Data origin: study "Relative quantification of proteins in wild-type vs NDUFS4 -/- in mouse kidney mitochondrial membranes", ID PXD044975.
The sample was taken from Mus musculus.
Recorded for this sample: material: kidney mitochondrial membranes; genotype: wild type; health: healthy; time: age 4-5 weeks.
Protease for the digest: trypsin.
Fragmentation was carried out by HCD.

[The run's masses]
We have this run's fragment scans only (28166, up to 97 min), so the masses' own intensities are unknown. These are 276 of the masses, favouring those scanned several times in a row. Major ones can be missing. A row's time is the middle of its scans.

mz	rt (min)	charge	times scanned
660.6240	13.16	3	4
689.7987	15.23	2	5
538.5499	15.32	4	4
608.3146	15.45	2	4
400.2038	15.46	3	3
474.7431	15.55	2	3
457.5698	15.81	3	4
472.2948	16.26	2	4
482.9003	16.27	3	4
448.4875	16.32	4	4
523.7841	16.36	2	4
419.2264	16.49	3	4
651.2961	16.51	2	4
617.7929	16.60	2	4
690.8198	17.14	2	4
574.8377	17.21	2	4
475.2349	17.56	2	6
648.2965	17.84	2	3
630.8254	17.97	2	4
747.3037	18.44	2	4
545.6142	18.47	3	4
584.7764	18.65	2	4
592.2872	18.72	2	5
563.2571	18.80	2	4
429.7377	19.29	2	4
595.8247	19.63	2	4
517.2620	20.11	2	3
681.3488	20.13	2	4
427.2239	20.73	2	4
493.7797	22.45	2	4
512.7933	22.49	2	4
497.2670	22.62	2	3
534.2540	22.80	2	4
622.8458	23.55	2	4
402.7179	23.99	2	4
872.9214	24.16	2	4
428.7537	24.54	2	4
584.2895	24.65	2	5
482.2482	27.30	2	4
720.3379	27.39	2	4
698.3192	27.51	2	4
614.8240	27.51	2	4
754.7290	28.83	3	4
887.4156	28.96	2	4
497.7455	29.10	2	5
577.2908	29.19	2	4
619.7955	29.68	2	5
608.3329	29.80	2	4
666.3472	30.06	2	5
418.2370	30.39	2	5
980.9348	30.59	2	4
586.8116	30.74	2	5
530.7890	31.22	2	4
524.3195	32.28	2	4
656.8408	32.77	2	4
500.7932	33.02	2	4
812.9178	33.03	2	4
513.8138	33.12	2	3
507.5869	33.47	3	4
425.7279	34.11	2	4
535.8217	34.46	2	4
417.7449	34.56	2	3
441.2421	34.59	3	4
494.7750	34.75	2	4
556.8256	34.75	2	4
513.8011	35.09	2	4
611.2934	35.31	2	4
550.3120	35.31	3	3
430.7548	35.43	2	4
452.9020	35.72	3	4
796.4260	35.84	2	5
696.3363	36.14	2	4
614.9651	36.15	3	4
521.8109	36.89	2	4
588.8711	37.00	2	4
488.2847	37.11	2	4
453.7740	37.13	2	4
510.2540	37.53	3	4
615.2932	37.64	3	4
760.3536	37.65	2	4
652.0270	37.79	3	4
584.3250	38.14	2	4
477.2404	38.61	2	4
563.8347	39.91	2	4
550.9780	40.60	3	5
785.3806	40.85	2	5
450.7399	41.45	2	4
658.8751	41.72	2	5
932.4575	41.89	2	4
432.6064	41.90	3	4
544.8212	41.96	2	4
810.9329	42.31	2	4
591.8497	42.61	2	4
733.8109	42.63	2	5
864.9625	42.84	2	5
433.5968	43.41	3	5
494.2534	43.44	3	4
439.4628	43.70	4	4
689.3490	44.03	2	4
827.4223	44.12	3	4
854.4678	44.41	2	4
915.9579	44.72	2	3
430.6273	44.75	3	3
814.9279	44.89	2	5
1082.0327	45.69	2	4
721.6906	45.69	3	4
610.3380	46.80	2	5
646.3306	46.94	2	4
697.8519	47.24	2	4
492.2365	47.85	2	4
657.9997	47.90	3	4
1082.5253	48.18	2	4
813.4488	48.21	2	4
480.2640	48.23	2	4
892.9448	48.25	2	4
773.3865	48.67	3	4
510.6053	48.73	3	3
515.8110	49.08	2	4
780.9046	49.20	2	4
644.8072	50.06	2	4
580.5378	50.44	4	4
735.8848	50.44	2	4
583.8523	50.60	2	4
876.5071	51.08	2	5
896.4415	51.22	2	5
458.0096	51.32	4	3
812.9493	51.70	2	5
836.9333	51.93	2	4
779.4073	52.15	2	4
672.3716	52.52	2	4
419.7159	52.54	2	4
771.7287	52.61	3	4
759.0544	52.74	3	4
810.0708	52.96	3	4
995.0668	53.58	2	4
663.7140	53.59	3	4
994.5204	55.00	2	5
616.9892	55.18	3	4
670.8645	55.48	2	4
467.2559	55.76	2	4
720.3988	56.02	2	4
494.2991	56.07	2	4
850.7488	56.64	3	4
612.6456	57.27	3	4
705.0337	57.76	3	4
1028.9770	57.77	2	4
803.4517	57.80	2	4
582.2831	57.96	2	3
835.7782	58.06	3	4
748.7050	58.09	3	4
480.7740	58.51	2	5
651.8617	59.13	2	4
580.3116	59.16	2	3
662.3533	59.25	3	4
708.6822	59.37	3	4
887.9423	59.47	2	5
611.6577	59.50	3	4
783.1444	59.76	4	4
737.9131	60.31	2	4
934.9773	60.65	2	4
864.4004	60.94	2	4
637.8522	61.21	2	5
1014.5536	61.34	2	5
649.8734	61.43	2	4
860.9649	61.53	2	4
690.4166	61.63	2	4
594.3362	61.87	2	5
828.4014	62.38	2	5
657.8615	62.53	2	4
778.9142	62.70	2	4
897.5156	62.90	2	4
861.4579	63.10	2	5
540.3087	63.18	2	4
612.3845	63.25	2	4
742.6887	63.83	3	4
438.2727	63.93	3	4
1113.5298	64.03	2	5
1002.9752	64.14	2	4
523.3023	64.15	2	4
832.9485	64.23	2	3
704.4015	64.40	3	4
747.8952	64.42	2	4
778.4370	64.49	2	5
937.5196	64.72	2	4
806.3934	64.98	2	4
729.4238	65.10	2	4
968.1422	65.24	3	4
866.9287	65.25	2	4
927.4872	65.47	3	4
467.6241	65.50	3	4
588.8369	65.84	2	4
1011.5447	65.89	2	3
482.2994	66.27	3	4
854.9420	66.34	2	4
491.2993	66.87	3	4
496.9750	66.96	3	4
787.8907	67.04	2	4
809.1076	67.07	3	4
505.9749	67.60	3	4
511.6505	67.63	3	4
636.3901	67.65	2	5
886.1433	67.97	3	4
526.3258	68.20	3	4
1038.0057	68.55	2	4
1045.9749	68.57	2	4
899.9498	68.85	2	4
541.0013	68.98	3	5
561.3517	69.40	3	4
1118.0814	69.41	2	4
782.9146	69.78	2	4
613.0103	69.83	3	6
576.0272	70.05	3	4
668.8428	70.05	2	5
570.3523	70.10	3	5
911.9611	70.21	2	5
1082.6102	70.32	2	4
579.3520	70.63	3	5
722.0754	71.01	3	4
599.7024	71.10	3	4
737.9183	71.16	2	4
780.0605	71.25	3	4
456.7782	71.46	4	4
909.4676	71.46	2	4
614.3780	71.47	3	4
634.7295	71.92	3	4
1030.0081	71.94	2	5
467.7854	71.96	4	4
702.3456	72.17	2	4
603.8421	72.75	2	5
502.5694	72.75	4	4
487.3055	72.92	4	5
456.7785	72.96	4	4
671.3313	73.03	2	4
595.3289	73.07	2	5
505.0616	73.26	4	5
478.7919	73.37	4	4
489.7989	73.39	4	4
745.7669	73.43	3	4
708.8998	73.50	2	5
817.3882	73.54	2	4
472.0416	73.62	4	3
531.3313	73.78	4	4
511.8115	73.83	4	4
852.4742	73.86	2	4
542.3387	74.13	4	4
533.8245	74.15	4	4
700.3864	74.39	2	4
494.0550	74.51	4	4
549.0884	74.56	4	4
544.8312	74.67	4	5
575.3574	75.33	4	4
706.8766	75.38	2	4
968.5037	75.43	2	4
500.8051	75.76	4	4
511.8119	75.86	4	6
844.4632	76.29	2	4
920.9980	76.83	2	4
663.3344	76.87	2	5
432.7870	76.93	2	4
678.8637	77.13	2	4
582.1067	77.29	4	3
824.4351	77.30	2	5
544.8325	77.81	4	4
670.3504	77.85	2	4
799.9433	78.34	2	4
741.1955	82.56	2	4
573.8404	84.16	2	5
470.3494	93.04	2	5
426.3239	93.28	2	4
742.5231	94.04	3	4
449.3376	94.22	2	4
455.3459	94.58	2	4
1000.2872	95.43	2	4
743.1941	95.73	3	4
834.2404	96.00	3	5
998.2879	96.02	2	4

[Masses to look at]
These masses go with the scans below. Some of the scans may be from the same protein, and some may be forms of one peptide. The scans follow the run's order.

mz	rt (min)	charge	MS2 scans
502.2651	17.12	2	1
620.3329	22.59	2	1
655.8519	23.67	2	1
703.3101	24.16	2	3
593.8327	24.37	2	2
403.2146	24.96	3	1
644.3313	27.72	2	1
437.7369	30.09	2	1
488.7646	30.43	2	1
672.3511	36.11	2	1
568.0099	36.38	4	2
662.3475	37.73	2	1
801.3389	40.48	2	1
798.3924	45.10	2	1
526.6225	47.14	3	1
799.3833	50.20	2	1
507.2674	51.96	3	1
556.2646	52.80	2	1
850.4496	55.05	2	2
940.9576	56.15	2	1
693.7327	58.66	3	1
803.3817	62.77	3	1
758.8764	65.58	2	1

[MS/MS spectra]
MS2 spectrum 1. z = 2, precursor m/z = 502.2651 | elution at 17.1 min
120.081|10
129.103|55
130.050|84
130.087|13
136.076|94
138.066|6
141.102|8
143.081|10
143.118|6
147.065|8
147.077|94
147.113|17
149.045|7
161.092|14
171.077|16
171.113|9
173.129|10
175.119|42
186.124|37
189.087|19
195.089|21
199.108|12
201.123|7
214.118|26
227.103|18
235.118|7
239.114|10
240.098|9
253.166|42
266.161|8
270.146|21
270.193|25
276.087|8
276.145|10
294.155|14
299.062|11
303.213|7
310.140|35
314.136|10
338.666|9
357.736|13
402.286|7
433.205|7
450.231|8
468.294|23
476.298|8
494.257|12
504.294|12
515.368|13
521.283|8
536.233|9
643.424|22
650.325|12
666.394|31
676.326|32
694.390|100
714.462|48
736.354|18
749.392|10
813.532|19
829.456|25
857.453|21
Peptide matches:
#1 IRPTPEYQ	95%
Annotation:
147.077  y(1)
310.140  y(2)
536.233  y(4)
270.193  b(2)
468.294  b(4)
694.390  b(6)
857.453  b(7)
130.050  y(1)-NH3
253.166  b(2)-NH3
666.394  a(6)
829.456  a(7)
136.076  Imm-Y

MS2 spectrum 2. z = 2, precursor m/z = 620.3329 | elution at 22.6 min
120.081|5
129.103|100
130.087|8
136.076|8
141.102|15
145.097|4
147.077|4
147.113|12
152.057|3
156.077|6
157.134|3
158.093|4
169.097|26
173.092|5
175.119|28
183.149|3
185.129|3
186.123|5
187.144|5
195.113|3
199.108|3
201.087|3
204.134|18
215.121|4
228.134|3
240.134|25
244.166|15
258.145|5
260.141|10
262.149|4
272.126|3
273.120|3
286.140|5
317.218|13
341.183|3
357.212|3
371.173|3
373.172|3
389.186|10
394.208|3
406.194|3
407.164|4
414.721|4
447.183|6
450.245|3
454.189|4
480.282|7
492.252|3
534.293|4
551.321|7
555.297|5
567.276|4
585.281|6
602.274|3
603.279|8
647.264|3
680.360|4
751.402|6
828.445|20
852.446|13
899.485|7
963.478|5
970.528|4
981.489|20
Peptide matches:
#1 ATPAAPESGTIPK	99%
Annotation:
147.113  y(1)
244.166  y(2)
828.445  y(8)
899.485  y(9)
450.245  y(9)²⁺
970.528  y(10)
534.293  y(11)²⁺
173.092  b(2)
341.183  b(4)
129.103  y(1)-H2O
130.087  y(1)-NH3
394.208  b(5)-H2O
145.097  a(2)

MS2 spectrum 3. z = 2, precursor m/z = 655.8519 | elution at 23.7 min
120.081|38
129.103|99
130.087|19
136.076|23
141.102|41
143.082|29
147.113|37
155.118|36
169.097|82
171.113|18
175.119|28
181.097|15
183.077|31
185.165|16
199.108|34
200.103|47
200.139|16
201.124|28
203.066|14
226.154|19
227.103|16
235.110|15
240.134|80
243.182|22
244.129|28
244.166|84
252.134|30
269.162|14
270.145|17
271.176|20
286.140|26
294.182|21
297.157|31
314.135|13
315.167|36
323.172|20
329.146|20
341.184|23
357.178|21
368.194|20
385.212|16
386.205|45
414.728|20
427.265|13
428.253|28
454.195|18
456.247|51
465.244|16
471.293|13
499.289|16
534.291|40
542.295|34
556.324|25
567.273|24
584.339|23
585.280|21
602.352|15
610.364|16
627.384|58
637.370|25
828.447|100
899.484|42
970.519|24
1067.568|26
Relative to scan 2, the neutral mass is about 71.04 Da heavier. The peaks in common include scan 2's y(1), y(2), y(8), y(9), y(10) and y(11)²⁺. Moved by the same mass: scan 2's b(2) to 244.129 (b(3) here).
Peptide matches:
#1 AATPAAPESGTIPK	99%
Annotation:
147.113  y(1)
244.166  y(2)
602.352  y(6)
828.447  y(8)
414.728  y(8)²⁺
899.484  y(9)
970.519  y(10)
1067.568  y(11)
534.291  y(11)²⁺
143.082  b(2)
244.129  b(3)
341.184  b(4)
129.103  y(1)-H2O
130.087  y(1)-NH3
226.154  y(2)-H2O
584.339  y(6)-H2O
323.172  b(4)-H2O
465.244  b(6)-H2O
240.134  internal PAA
252.134  internal ATP-H2O
270.145  internal ATP
314.135  internal PES

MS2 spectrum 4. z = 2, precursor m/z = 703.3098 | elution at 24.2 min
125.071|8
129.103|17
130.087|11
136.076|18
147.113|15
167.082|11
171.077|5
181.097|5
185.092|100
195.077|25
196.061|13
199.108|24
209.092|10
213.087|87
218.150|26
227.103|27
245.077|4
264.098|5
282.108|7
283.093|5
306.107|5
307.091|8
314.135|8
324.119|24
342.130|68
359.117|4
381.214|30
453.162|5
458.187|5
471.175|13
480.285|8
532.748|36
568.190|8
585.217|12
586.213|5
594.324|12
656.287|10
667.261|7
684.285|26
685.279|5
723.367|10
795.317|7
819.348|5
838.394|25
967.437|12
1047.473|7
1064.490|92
Peptide matches:
#1 DPEPEDENVYAK	99%
Annotation:
147.113  y(1)
218.150  y(2)
381.214  y(3)
480.285  y(4)
594.324  y(5)
723.367  y(6)
838.394  y(7)
967.437  y(8)
1064.490  y(9)
532.748  y(9)²⁺
213.087  b(2)
342.130  b(3)
129.103  y(1)-H2O
130.087  y(1)-NH3
195.077  b(2)-H2O
324.119  b(3)-H2O
185.092  a(2)
314.135  a(3)
199.108  internal PE-CO
209.092  internal PE-H2O
227.103  internal PE
245.077  internal ED
359.117  internal DEN
458.187  internal DENV
471.175  internal EPED
585.217  internal PEDEN
684.285  internal PEDENV
136.076  Imm-Y

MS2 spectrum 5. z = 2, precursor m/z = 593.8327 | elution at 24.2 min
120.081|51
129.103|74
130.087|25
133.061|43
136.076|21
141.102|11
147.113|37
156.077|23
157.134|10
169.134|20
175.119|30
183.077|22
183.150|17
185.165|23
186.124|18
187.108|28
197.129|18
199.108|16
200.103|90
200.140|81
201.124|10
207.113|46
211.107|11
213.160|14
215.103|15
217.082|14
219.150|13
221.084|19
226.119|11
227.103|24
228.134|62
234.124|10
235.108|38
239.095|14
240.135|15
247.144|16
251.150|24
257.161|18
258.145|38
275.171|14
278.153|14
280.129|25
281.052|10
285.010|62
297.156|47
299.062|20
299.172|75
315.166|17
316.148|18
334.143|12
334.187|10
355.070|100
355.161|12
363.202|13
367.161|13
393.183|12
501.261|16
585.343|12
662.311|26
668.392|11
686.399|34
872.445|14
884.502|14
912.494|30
Peptide matches:
#1 RFPALTPEQK	90%
Annotation:
147.113  y(1)
275.171  y(2)
686.399  b(6)
912.494  b(8)
129.103  y(1)-H2O
130.087  y(1)-NH3
257.161  y(2)-H2O
258.145  y(2)-NH3
668.392  b(6)-H2O
884.502  a(8)
120.081  Imm-F

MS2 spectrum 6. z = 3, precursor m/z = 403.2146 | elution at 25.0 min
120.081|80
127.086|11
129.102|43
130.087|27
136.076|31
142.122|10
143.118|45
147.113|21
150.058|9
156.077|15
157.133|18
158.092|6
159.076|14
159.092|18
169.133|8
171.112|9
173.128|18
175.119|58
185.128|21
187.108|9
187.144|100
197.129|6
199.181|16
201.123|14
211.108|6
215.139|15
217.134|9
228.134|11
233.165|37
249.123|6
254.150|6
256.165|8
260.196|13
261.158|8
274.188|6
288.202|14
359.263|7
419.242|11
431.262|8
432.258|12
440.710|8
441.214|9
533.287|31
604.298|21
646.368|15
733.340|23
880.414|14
Peptide matches:
#1 TLLFEGDREK	99%
Annotation:
147.113  y(1)
432.258  y(3)
604.298  y(5)
733.340  y(6)
880.414  y(7)
440.710  y(7)²⁺
215.139  b(2)
129.102  y(1)-H2O
130.087  y(1)-NH3
197.129  b(2)-H2O
187.144  a(2)
120.081  Imm-F
441.214  y(7)²⁺ 13C

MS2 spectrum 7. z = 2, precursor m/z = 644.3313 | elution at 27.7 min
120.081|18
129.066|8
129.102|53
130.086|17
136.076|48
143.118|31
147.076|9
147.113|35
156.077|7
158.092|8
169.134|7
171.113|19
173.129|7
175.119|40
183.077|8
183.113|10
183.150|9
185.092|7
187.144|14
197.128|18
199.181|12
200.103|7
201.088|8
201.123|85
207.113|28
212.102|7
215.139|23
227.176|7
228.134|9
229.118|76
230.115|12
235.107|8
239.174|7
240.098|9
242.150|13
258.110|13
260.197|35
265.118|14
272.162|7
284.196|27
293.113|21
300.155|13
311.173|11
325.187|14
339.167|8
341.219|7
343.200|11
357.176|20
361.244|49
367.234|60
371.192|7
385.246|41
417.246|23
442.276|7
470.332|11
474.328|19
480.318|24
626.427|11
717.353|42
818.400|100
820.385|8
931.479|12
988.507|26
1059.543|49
Peptide matches:
#1 VEAGITGQDLER	99%
Annotation:
175.119  y(1)
417.246  y(3)
717.353  y(6)
818.400  y(7)
931.479  y(8)
988.507  y(9)
1059.543  y(10)
229.118  b(2)
300.155  b(3)
357.176  b(4)
158.092  y(1)-NH3
339.167  b(4)-H2O
201.123  a(2)
272.162  a(3)
240.098  internal EAG-H2O
242.150  internal AGI
258.110  internal EAG
343.200  internal AGIT
371.192  internal EAGI

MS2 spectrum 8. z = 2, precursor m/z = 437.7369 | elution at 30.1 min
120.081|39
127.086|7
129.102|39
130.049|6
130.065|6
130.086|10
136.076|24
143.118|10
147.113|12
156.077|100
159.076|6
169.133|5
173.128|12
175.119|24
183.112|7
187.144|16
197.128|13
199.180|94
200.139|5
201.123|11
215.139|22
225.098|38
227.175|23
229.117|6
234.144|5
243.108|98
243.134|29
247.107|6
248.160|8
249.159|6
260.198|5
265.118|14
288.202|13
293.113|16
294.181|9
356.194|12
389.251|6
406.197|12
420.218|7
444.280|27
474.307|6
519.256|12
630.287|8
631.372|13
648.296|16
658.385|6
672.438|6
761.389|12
Peptide matches:
#1 ILEYISH	99%
Annotation:
156.077  y(1)
243.108  y(2)
356.194  y(3)
519.256  y(4)
648.296  y(5)
761.389  y(6)
227.175  b(2)
225.098  y(2)-H2O
630.287  y(5)-H2O
199.180  a(2)
173.128  internal IS-CO
183.112  internal IS-H2O
201.123  internal IS
215.139  internal LE-CO
243.134  internal LE
265.118  internal EY-CO
293.113  internal EY
406.197  internal LEY
136.076  Imm-Y

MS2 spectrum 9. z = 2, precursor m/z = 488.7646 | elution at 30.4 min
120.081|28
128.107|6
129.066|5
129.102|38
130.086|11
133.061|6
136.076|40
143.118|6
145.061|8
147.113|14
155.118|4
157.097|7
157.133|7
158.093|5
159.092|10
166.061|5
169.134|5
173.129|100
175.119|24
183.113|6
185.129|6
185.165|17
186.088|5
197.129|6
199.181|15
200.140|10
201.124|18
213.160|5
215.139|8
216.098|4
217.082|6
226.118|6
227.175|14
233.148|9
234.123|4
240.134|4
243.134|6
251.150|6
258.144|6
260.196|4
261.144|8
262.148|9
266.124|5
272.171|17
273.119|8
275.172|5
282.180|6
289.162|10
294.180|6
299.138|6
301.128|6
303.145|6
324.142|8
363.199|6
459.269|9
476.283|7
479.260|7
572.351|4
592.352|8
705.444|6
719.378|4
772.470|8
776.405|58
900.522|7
Peptide matches:
#1 TVGGWISTR	98%
Annotation:
175.119  y(1)
363.199  y(3)
476.283  y(4)
719.378  y(6)
776.405  y(7)
201.124  b(2)
258.144  b(3)
158.093  y(1)-NH3
183.113  b(2)-H2O
240.134  b(3)-H2O
173.129  a(2)
301.128  internal GGW
159.092  Imm-W

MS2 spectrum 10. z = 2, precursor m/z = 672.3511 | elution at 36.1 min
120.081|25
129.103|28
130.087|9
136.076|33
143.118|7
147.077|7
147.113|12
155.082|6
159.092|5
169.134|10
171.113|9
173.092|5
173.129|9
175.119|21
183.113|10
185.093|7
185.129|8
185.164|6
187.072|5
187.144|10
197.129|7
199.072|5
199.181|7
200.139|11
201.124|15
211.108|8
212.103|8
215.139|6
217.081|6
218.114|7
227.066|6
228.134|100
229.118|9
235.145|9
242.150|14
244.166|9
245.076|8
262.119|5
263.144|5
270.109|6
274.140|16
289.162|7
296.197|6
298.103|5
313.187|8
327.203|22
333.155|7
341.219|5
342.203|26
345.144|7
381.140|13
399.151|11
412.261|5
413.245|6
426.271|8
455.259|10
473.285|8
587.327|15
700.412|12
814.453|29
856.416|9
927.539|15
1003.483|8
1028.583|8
Peptide matches:
#1 EDATLNLNAINR	99%
Annotation:
175.119  y(1)
289.162  y(2)
473.285  y(4)
587.327  y(5)
700.412  y(6)
814.453  y(7)
927.539  y(8)
1028.583  y(9)
245.076  b(2)
227.066  b(2)-H2O
298.103  b(3)-H2O
399.151  b(4)-H2O
217.081  a(2)
341.219  internal LNL
455.259  internal LNLN

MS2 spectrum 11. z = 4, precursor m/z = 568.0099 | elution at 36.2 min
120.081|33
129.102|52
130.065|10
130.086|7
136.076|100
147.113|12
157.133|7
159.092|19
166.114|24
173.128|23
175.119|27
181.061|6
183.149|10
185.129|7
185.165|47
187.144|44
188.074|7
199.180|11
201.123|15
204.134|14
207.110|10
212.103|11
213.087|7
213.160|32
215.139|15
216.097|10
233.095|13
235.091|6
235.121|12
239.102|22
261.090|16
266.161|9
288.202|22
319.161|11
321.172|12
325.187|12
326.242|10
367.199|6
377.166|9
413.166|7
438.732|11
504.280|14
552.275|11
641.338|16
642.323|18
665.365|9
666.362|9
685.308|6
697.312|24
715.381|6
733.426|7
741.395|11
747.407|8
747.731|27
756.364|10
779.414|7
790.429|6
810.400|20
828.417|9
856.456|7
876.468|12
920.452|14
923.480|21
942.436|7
Peptide matches:
#1 SQHERDPWYQWDHSELR	99%
Annotation:
175.119  y(1)
288.202  y(2)
504.280  y(4)
641.338  y(5)
321.172  y(5)²⁺
756.364  y(6)
942.436  y(7)
685.308  y(15)³⁺
216.097  b(2)
377.166  b(6)²⁺
136.076  Imm-Y
159.092  Imm-W
Probable second peptide in the scan: VLLLSQDYGK [z=2] - y(1) 147.113, y(2) 204.134, b(2) 213.160, b(3) 326.242, y(3) 367.199, y(6) 697.312, y(7) 810.400, y(8) 923.480

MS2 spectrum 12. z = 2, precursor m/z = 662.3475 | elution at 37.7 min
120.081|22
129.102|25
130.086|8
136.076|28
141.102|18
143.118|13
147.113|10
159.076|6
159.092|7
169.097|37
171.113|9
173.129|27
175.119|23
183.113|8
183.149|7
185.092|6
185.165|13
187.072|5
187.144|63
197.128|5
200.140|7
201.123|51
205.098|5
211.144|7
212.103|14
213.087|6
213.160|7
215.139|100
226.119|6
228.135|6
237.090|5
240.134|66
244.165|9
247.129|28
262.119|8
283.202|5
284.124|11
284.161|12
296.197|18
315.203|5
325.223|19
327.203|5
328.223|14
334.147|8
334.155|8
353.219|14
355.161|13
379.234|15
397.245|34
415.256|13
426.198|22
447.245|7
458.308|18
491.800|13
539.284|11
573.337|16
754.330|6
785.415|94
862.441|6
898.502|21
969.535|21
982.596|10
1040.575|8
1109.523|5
Peptide matches:
#1 EPGAAEHVKMVR	25%
Annotation:
175.119  y(1)
898.502  y(7)
969.535  y(8)
1040.575  y(9)
284.124  b(3)
355.161  b(4)
426.198  b(5)

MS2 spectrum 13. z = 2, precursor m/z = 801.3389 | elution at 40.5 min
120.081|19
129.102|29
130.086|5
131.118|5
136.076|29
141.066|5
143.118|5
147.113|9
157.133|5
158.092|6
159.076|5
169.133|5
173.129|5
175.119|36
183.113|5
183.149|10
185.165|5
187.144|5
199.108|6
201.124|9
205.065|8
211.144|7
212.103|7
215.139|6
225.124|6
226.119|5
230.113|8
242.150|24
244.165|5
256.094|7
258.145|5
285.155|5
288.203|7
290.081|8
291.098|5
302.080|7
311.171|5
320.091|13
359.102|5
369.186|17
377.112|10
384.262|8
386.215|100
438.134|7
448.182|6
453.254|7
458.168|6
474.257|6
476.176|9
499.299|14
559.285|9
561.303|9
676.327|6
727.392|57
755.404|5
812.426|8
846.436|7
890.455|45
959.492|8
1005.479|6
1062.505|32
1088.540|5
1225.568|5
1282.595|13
Peptide matches:
#1 DGM[Oxidation]GYGDYPMLPNR	99%
Annotation:
175.119  y(1)
386.215  y(3)
499.299  y(4)
727.392  y(6)
890.455  y(7)
1005.479  y(8)
1062.505  y(9)
1225.568  y(10)
1282.595  y(11)
320.091  b(3)
377.112  b(4)
158.092  y(1)-NH3
369.186  y(3)-NH3
256.094  b(3)-CH4SO
302.080  b(3)-H2O
359.102  b(4)-H2O
476.176  b(5)-CH4SO
183.149  internal LP-CO
205.065  internal GM[Oxidation]
211.144  internal LP
212.103  internal PN
136.076  Imm-Y

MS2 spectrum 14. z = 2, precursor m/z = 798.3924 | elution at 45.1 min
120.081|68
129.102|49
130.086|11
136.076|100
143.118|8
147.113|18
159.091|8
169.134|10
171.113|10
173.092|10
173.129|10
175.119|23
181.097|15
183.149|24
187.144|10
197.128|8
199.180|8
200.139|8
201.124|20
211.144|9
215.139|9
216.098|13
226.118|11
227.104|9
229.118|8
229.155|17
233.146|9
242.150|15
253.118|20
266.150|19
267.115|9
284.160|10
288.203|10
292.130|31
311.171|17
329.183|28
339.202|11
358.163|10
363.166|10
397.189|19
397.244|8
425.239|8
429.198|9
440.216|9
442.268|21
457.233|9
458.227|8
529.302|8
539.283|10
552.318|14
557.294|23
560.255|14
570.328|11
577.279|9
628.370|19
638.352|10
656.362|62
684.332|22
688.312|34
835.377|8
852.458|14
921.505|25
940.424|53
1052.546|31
Peptide matches:
#1 KAEEVVPPAMYQFS	99%
Annotation:
253.118  y(2)
940.424  y(8)
200.139  b(2)
329.183  b(3)
458.227  b(4)
557.294  b(5)
656.362  b(6)
921.505  b(9)
1052.546  b(10)
363.166  y(3)-H2O
311.171  b(3)-H2O
440.216  b(4)-H2O
539.283  b(5)-H2O
638.352  b(6)-H2O
529.302  a(5)
628.370  a(6)
169.134  internal VP-CO
197.128  internal VP
201.124  internal EV-CO
229.118  internal EV
266.150  internal PPA
292.130  internal YQ
358.163  internal EEV
397.189  internal PPAM
425.239  internal EVVP
429.198  internal AEEV
457.233  internal EEVV
560.255  internal PPAMY
688.312  internal PPAMYQ
120.081  Imm-F
136.076  Imm-Y

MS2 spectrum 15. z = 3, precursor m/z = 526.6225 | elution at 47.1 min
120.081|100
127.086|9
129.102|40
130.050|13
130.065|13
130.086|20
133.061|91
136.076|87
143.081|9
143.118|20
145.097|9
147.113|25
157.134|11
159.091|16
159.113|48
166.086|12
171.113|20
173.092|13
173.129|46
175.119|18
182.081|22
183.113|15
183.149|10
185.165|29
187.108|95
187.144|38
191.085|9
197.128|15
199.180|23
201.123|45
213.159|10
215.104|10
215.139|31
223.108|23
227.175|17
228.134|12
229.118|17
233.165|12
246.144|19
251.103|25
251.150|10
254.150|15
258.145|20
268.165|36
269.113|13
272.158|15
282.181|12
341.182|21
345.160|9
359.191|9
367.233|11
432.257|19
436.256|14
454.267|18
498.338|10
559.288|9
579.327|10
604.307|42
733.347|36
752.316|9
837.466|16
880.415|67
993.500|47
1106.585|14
Compared with scan 6, this peptide measures about 370.22 Da heavier. Recurring here: that scan's y(1), y(3), y(5), y(6) and y(7).
Peptide matches:
#1 ISVATLLFEGDREK	99%
Annotation:
147.113  y(1)
432.257  y(3)
604.307  y(5)
733.347  y(6)
880.415  y(7)
993.500  y(8)
1106.585  y(9)
201.123  b(2)
129.102  y(1)-H2O
130.086  y(1)-NH3
258.145  y(2)-H2O
183.113  b(2)-H2O
282.181  b(3)-H2O
454.267  b(5)-H2O
173.129  a(2)
359.191  internal SVAT
120.081  Imm-F

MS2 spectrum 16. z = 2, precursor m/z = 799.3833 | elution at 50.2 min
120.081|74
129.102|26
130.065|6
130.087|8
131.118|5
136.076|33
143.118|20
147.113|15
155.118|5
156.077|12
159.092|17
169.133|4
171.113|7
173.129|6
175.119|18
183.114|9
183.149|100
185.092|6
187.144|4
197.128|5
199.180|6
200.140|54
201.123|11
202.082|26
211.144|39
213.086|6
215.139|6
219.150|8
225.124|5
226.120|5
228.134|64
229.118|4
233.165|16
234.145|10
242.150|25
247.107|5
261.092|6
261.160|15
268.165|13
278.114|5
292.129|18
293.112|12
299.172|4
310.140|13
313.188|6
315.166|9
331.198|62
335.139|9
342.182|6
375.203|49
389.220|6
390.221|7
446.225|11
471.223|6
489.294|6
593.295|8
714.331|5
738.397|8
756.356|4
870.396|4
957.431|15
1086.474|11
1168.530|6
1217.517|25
Peptide matches:
#1 GLPIMESNYFDPSK	99%
Annotation:
147.113  y(1)
234.145  y(2)
331.198  y(3)
446.225  y(4)
593.295  y(5)
756.356  y(6)
870.396  y(7)
957.431  y(8)
1086.474  y(9)
1217.517  y(10)
714.331  y(12)²⁺
171.113  b(2)
268.165  b(3)
129.102  y(1)-H2O
130.087  y(1)-NH3
313.188  y(3)-H2O
143.118  a(2)
120.081  Imm-F
136.076  Imm-Y

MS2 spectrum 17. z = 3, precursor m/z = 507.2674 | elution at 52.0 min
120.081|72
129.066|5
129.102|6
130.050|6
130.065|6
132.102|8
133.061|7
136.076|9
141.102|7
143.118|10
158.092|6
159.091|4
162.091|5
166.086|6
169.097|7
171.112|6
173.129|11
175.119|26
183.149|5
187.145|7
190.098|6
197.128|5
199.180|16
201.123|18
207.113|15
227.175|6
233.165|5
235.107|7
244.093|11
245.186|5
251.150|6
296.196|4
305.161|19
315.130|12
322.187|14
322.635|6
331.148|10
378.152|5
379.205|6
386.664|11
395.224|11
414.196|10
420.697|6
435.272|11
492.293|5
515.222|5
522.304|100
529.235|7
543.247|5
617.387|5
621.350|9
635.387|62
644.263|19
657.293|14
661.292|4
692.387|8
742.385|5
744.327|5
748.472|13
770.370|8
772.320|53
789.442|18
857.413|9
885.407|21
Peptide matches:
#1 N[Deamidated]NREEQIISLFR	60%
#2 NN[Deamidated]REEQIISLFR	35%
Localization is not certain.
Annotation, taking the likeliest candidate:
175.119  y(1)
322.187  y(2)
435.272  y(3)
522.304  y(4)
635.387  y(5)
748.472  y(6)
515.222  b(4)
644.263  b(5)
322.635  b(5)²⁺
772.320  b(6)
386.664  b(6)²⁺
885.407  b(7)
158.092  y(1)-NH3
305.161  y(2)-NH3
378.152  b(6)-NH3²⁺
744.327  a(6)
857.413  a(7)
173.129  internal IS-CO
199.180  internal II-CO
201.123  internal IS
227.175  internal II
529.235  internal NREE
120.081  Imm-F

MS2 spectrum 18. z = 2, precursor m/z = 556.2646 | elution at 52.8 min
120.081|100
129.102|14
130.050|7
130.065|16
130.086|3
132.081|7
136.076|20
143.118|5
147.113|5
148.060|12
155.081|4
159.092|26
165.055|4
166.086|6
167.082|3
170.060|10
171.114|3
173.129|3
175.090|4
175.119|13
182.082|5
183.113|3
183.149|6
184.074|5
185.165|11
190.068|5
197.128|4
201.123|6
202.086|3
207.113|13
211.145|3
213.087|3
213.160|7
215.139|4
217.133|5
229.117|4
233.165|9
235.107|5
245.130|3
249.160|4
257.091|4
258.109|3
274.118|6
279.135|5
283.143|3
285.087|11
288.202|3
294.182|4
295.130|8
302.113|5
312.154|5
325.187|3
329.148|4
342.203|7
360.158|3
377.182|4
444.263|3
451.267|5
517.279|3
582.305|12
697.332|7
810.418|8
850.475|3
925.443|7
Peptide matches:
#1 WDLDMYIR	99%
Annotation:
175.119  y(1)
288.202  y(2)
451.267  y(3)
582.305  y(4)
697.332  y(5)
810.418  y(6)
925.443  y(7)
302.113  b(2)
283.143  y(4)-NH3²⁺
274.118  a(2)
360.158  internal LDM
136.076  Imm-Y
159.092  Imm-W

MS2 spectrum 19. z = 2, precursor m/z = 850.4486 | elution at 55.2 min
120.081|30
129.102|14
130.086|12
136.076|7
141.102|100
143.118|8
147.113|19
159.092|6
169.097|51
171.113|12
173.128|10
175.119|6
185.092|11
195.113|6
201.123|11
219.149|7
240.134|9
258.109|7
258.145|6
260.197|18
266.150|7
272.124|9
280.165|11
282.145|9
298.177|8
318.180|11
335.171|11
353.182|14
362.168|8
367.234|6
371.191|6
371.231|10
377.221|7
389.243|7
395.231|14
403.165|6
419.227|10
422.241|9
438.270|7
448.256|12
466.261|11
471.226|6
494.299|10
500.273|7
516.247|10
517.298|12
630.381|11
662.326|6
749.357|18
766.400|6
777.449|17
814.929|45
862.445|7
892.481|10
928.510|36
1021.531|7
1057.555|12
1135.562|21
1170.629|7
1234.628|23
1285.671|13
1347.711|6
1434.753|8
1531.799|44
Peptide matches:
#1 APPSIVNEDFLQELK	99%
Annotation:
147.113  y(1)
260.197  y(2)
389.243  y(3)
517.298  y(4)
630.381  y(5)
777.449  y(6)
892.481  y(7)
1135.562  y(9)
1234.628  y(10)
1347.711  y(11)
1434.753  y(12)
1531.799  y(13)
766.400  y(13)²⁺
814.929  y(14)²⁺
169.097  b(2)
266.150  b(3)
353.182  b(4)
466.261  b(5)
129.102  y(1)-H2O
130.086  y(1)-NH3
371.231  y(3)-H2O
500.273  y(4)-NH3
335.171  b(4)-H2O
448.256  b(5)-H2O
141.102  a(2)
438.270  a(5)
173.128  internal SI-CO
185.092  internal PS
195.113  internal PP
201.123  internal SI
258.109  internal QE
280.165  internal PSI-H2O
282.145  internal PPS
298.177  internal PSI
371.191  internal LQE
395.231  internal PPSI
494.299  internal PPSIV
120.081  Imm-F

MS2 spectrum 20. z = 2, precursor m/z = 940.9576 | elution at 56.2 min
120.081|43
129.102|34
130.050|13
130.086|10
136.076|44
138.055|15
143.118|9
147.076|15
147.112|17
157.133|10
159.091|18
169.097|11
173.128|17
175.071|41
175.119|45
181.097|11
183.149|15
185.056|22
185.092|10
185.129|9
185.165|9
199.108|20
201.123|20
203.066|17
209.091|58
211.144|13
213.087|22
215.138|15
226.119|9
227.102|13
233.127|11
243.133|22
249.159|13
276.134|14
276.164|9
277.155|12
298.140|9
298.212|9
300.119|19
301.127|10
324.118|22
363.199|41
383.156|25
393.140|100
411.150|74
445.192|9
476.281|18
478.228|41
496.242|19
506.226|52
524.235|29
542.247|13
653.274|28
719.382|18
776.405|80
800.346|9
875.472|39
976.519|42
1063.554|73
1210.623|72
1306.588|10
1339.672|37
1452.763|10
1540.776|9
Compared with scan 9, the neutral mass is about 904.39 Da heavier. The peaks in common include scan 9's y(1), y(3), y(4), y(6) and y(7).
Peptide matches:
#1 EPDSLEFSTVGGWISTR	99%
Annotation:
175.119  y(1)
276.164  y(2)
363.199  y(3)
476.281  y(4)
719.382  y(6)
776.405  y(7)
875.472  y(8)
976.519  y(9)
1063.554  y(10)
1210.623  y(11)
1339.672  y(12)
227.102  b(2)
542.247  b(5)
209.091  b(2)-H2O
324.118  b(3)-H2O
411.150  b(4)-H2O
524.235  b(5)-H2O
653.274  b(6)-H2O
800.346  b(7)-H2O
199.108  a(2)
173.128  internal SL-CO
175.071  internal DS-CO
185.056  internal DS-H2O
185.092  internal PD-CO
201.123  internal SL
203.066  internal DS
213.087  internal PD
215.138  internal LE-CO
243.133  internal LE
300.119  internal PDS
301.127  internal GGW
445.192  internal DSLE
120.081  Imm-F
159.091  Imm-W

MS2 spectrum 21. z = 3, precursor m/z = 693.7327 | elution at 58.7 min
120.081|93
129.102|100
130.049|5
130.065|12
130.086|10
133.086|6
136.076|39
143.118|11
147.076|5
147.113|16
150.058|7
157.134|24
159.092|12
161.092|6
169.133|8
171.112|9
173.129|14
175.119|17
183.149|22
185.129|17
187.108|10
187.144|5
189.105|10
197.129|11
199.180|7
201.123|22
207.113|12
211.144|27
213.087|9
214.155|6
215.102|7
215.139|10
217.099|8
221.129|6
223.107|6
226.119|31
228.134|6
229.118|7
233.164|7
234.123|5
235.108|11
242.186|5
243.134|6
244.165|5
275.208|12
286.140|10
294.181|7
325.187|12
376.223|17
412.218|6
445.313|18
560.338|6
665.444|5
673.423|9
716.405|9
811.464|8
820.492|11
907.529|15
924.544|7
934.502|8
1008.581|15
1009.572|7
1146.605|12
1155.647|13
Peptide matches:
#1 ALKPQVSSIFTSFLDGLKK	99%
Annotation:
147.113  y(1)
275.208  y(2)
445.313  y(4)
560.338  y(5)
673.423  y(6)
820.492  y(7)
907.529  y(8)
1008.581  y(9)
1155.647  y(10)
185.129  b(2)
811.464  b(8)
924.544  b(9)
129.102  y(1)-H2O
130.086  y(1)-NH3
197.129  b(4)-NH3²⁺
157.134  a(2)
286.140  internal LDG
325.187  internal PQV
412.218  internal PQVS
120.081  Imm-F

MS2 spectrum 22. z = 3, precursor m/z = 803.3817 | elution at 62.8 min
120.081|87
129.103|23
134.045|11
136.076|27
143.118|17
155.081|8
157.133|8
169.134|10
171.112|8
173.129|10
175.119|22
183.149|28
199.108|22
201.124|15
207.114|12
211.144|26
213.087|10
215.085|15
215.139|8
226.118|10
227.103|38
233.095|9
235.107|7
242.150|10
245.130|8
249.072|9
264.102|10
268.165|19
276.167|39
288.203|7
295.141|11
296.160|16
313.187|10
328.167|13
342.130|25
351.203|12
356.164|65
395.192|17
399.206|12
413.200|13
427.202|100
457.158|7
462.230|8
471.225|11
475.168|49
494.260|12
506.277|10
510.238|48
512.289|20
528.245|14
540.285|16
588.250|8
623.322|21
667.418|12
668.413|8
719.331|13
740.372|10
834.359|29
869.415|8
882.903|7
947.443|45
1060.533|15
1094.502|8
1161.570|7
Peptide matches:
#1 GLPIMESNYFDPSKIQLPEDD	90%
Annotation:
134.045  y(1)
249.072  y(2)
475.168  y(4)
588.250  y(5)
171.112  b(2)
268.165  b(3)
512.289  b(5)
457.158  y(4)-H2O
623.322  b(6)-H2O
143.118  a(2)
313.187  internal PSK
342.130  internal PED
471.225  internal PIME
120.081  Imm-F
136.076  Imm-Y

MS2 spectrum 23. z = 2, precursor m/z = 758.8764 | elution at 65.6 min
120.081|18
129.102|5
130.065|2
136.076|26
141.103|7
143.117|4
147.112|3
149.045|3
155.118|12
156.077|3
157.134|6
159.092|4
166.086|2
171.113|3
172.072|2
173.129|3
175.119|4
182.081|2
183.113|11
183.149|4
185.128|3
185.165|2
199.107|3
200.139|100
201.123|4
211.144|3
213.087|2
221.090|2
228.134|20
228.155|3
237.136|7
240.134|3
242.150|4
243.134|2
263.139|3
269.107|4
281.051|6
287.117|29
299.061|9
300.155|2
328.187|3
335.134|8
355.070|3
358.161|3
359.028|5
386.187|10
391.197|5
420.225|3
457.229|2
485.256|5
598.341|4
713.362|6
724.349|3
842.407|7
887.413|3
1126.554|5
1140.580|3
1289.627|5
Peptide matches:
#1 NIYGNIEDLVVHM	99%
Annotation:
287.117  y(2)
386.187  y(3)
485.256  y(4)
598.341  y(5)
713.362  y(6)
842.407  y(7)
1126.554  y(10)
1289.627  y(11)
228.134  b(2)
391.197  b(3)
269.107  y(2)-H2O
200.139  a(2)
172.072  internal GN
221.090  internal YG
237.136  internal VH
243.134  internal IE
328.187  internal DLV
335.134  internal YGN
358.161  internal IED
457.229  internal EDLV
136.076  Imm-Y

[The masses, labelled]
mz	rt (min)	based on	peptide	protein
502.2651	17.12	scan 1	IRPTPEYQ	Agps
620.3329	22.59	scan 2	ATPAAPESGTIPK	Agps
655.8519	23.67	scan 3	AATPAAPESGTIPK	Agps
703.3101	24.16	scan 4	DPEPEDENVYAK	Ndufb11
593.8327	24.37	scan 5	RFPALTPEQK	Aldob
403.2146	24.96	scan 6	TLLFEGDREK	Agps
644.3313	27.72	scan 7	VEAGITGQDLER	Agps
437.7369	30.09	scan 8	ILEYISH	Lactb2
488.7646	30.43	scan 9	TVGGWISTR	Agps
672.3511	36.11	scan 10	EDATLNLNAINR	Aldob
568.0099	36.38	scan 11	SQHERDPWYQWDHSELR	Ndufb8
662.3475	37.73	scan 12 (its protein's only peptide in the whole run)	EPGAAEHVKMVR (only a guess)	Il20rb, if the peptide is right (rests on one peptide)
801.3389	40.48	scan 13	DGM[Oxidation]GYGDYPMLPNR	Ndufb8
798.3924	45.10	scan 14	KAEEVVPPAMYQFS	Micos13
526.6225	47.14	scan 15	ISVATLLFEGDREK	Agps
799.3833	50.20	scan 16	GLPIMESNYFDPSK	Ndufb11
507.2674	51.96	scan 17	N[Deamidated]NREEQIISLFR (site uncertain)	Lactb2
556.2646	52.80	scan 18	WDLDMYIR	Ndufb8
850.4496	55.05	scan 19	APPSIVNEDFLQELK	Agps
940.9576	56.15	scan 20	EPDSLEFSTVGGWISTR	Agps
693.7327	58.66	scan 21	ALKPQVSSIFTSFLDGLKK	Agps
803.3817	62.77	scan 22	GLPIMESNYFDPSKIQLPEDD	Ndufb11
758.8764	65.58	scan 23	NIYGNIEDLVVHM	Agps

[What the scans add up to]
- Scans 1, 2, 3, 6, 7, 9, 15, 19, 20, 21 and 23: 11 peptides of Alkyldihydroxyacetonephosphate synthase, peroxisomal (Agps, Q8C0I1). These scans cover residues 59-72, 142-156, 265-276, 288-304, 311-323, 368-375, 418-436 and 450-463 of its 645 residues.
- Scans 4, 16 and 22: 3 peptides of NADH dehydrogenase [ubiquinone] 1 beta subcomplex subunit 11, mitochondrial (Ndufb11, O09111). These scans cover residues 56-67 and 131-151 of its 151 residues.
- Scans 5 and 10: 2 peptides of Fructose-bisphosphate aldolase B (Aldob, Q91Y97). These scans cover residues 4-13 and 278-289 of its 364 residues.
- Scans 8 and 17: 2 peptides of Endoribonuclease LACTB2 (Lactb2, Q99KR3). These scans cover residues 210-216 and 218-229 of its 288 residues.
- Scans 11, 13 and 18: 3 peptides of NADH dehydrogenase [ubiquinone] 1 beta subcomplex subunit 8, mitochondrial (Ndufb8, Q9D6J5). These scans cover residues 68-98 and 107-114 of its 186 residues.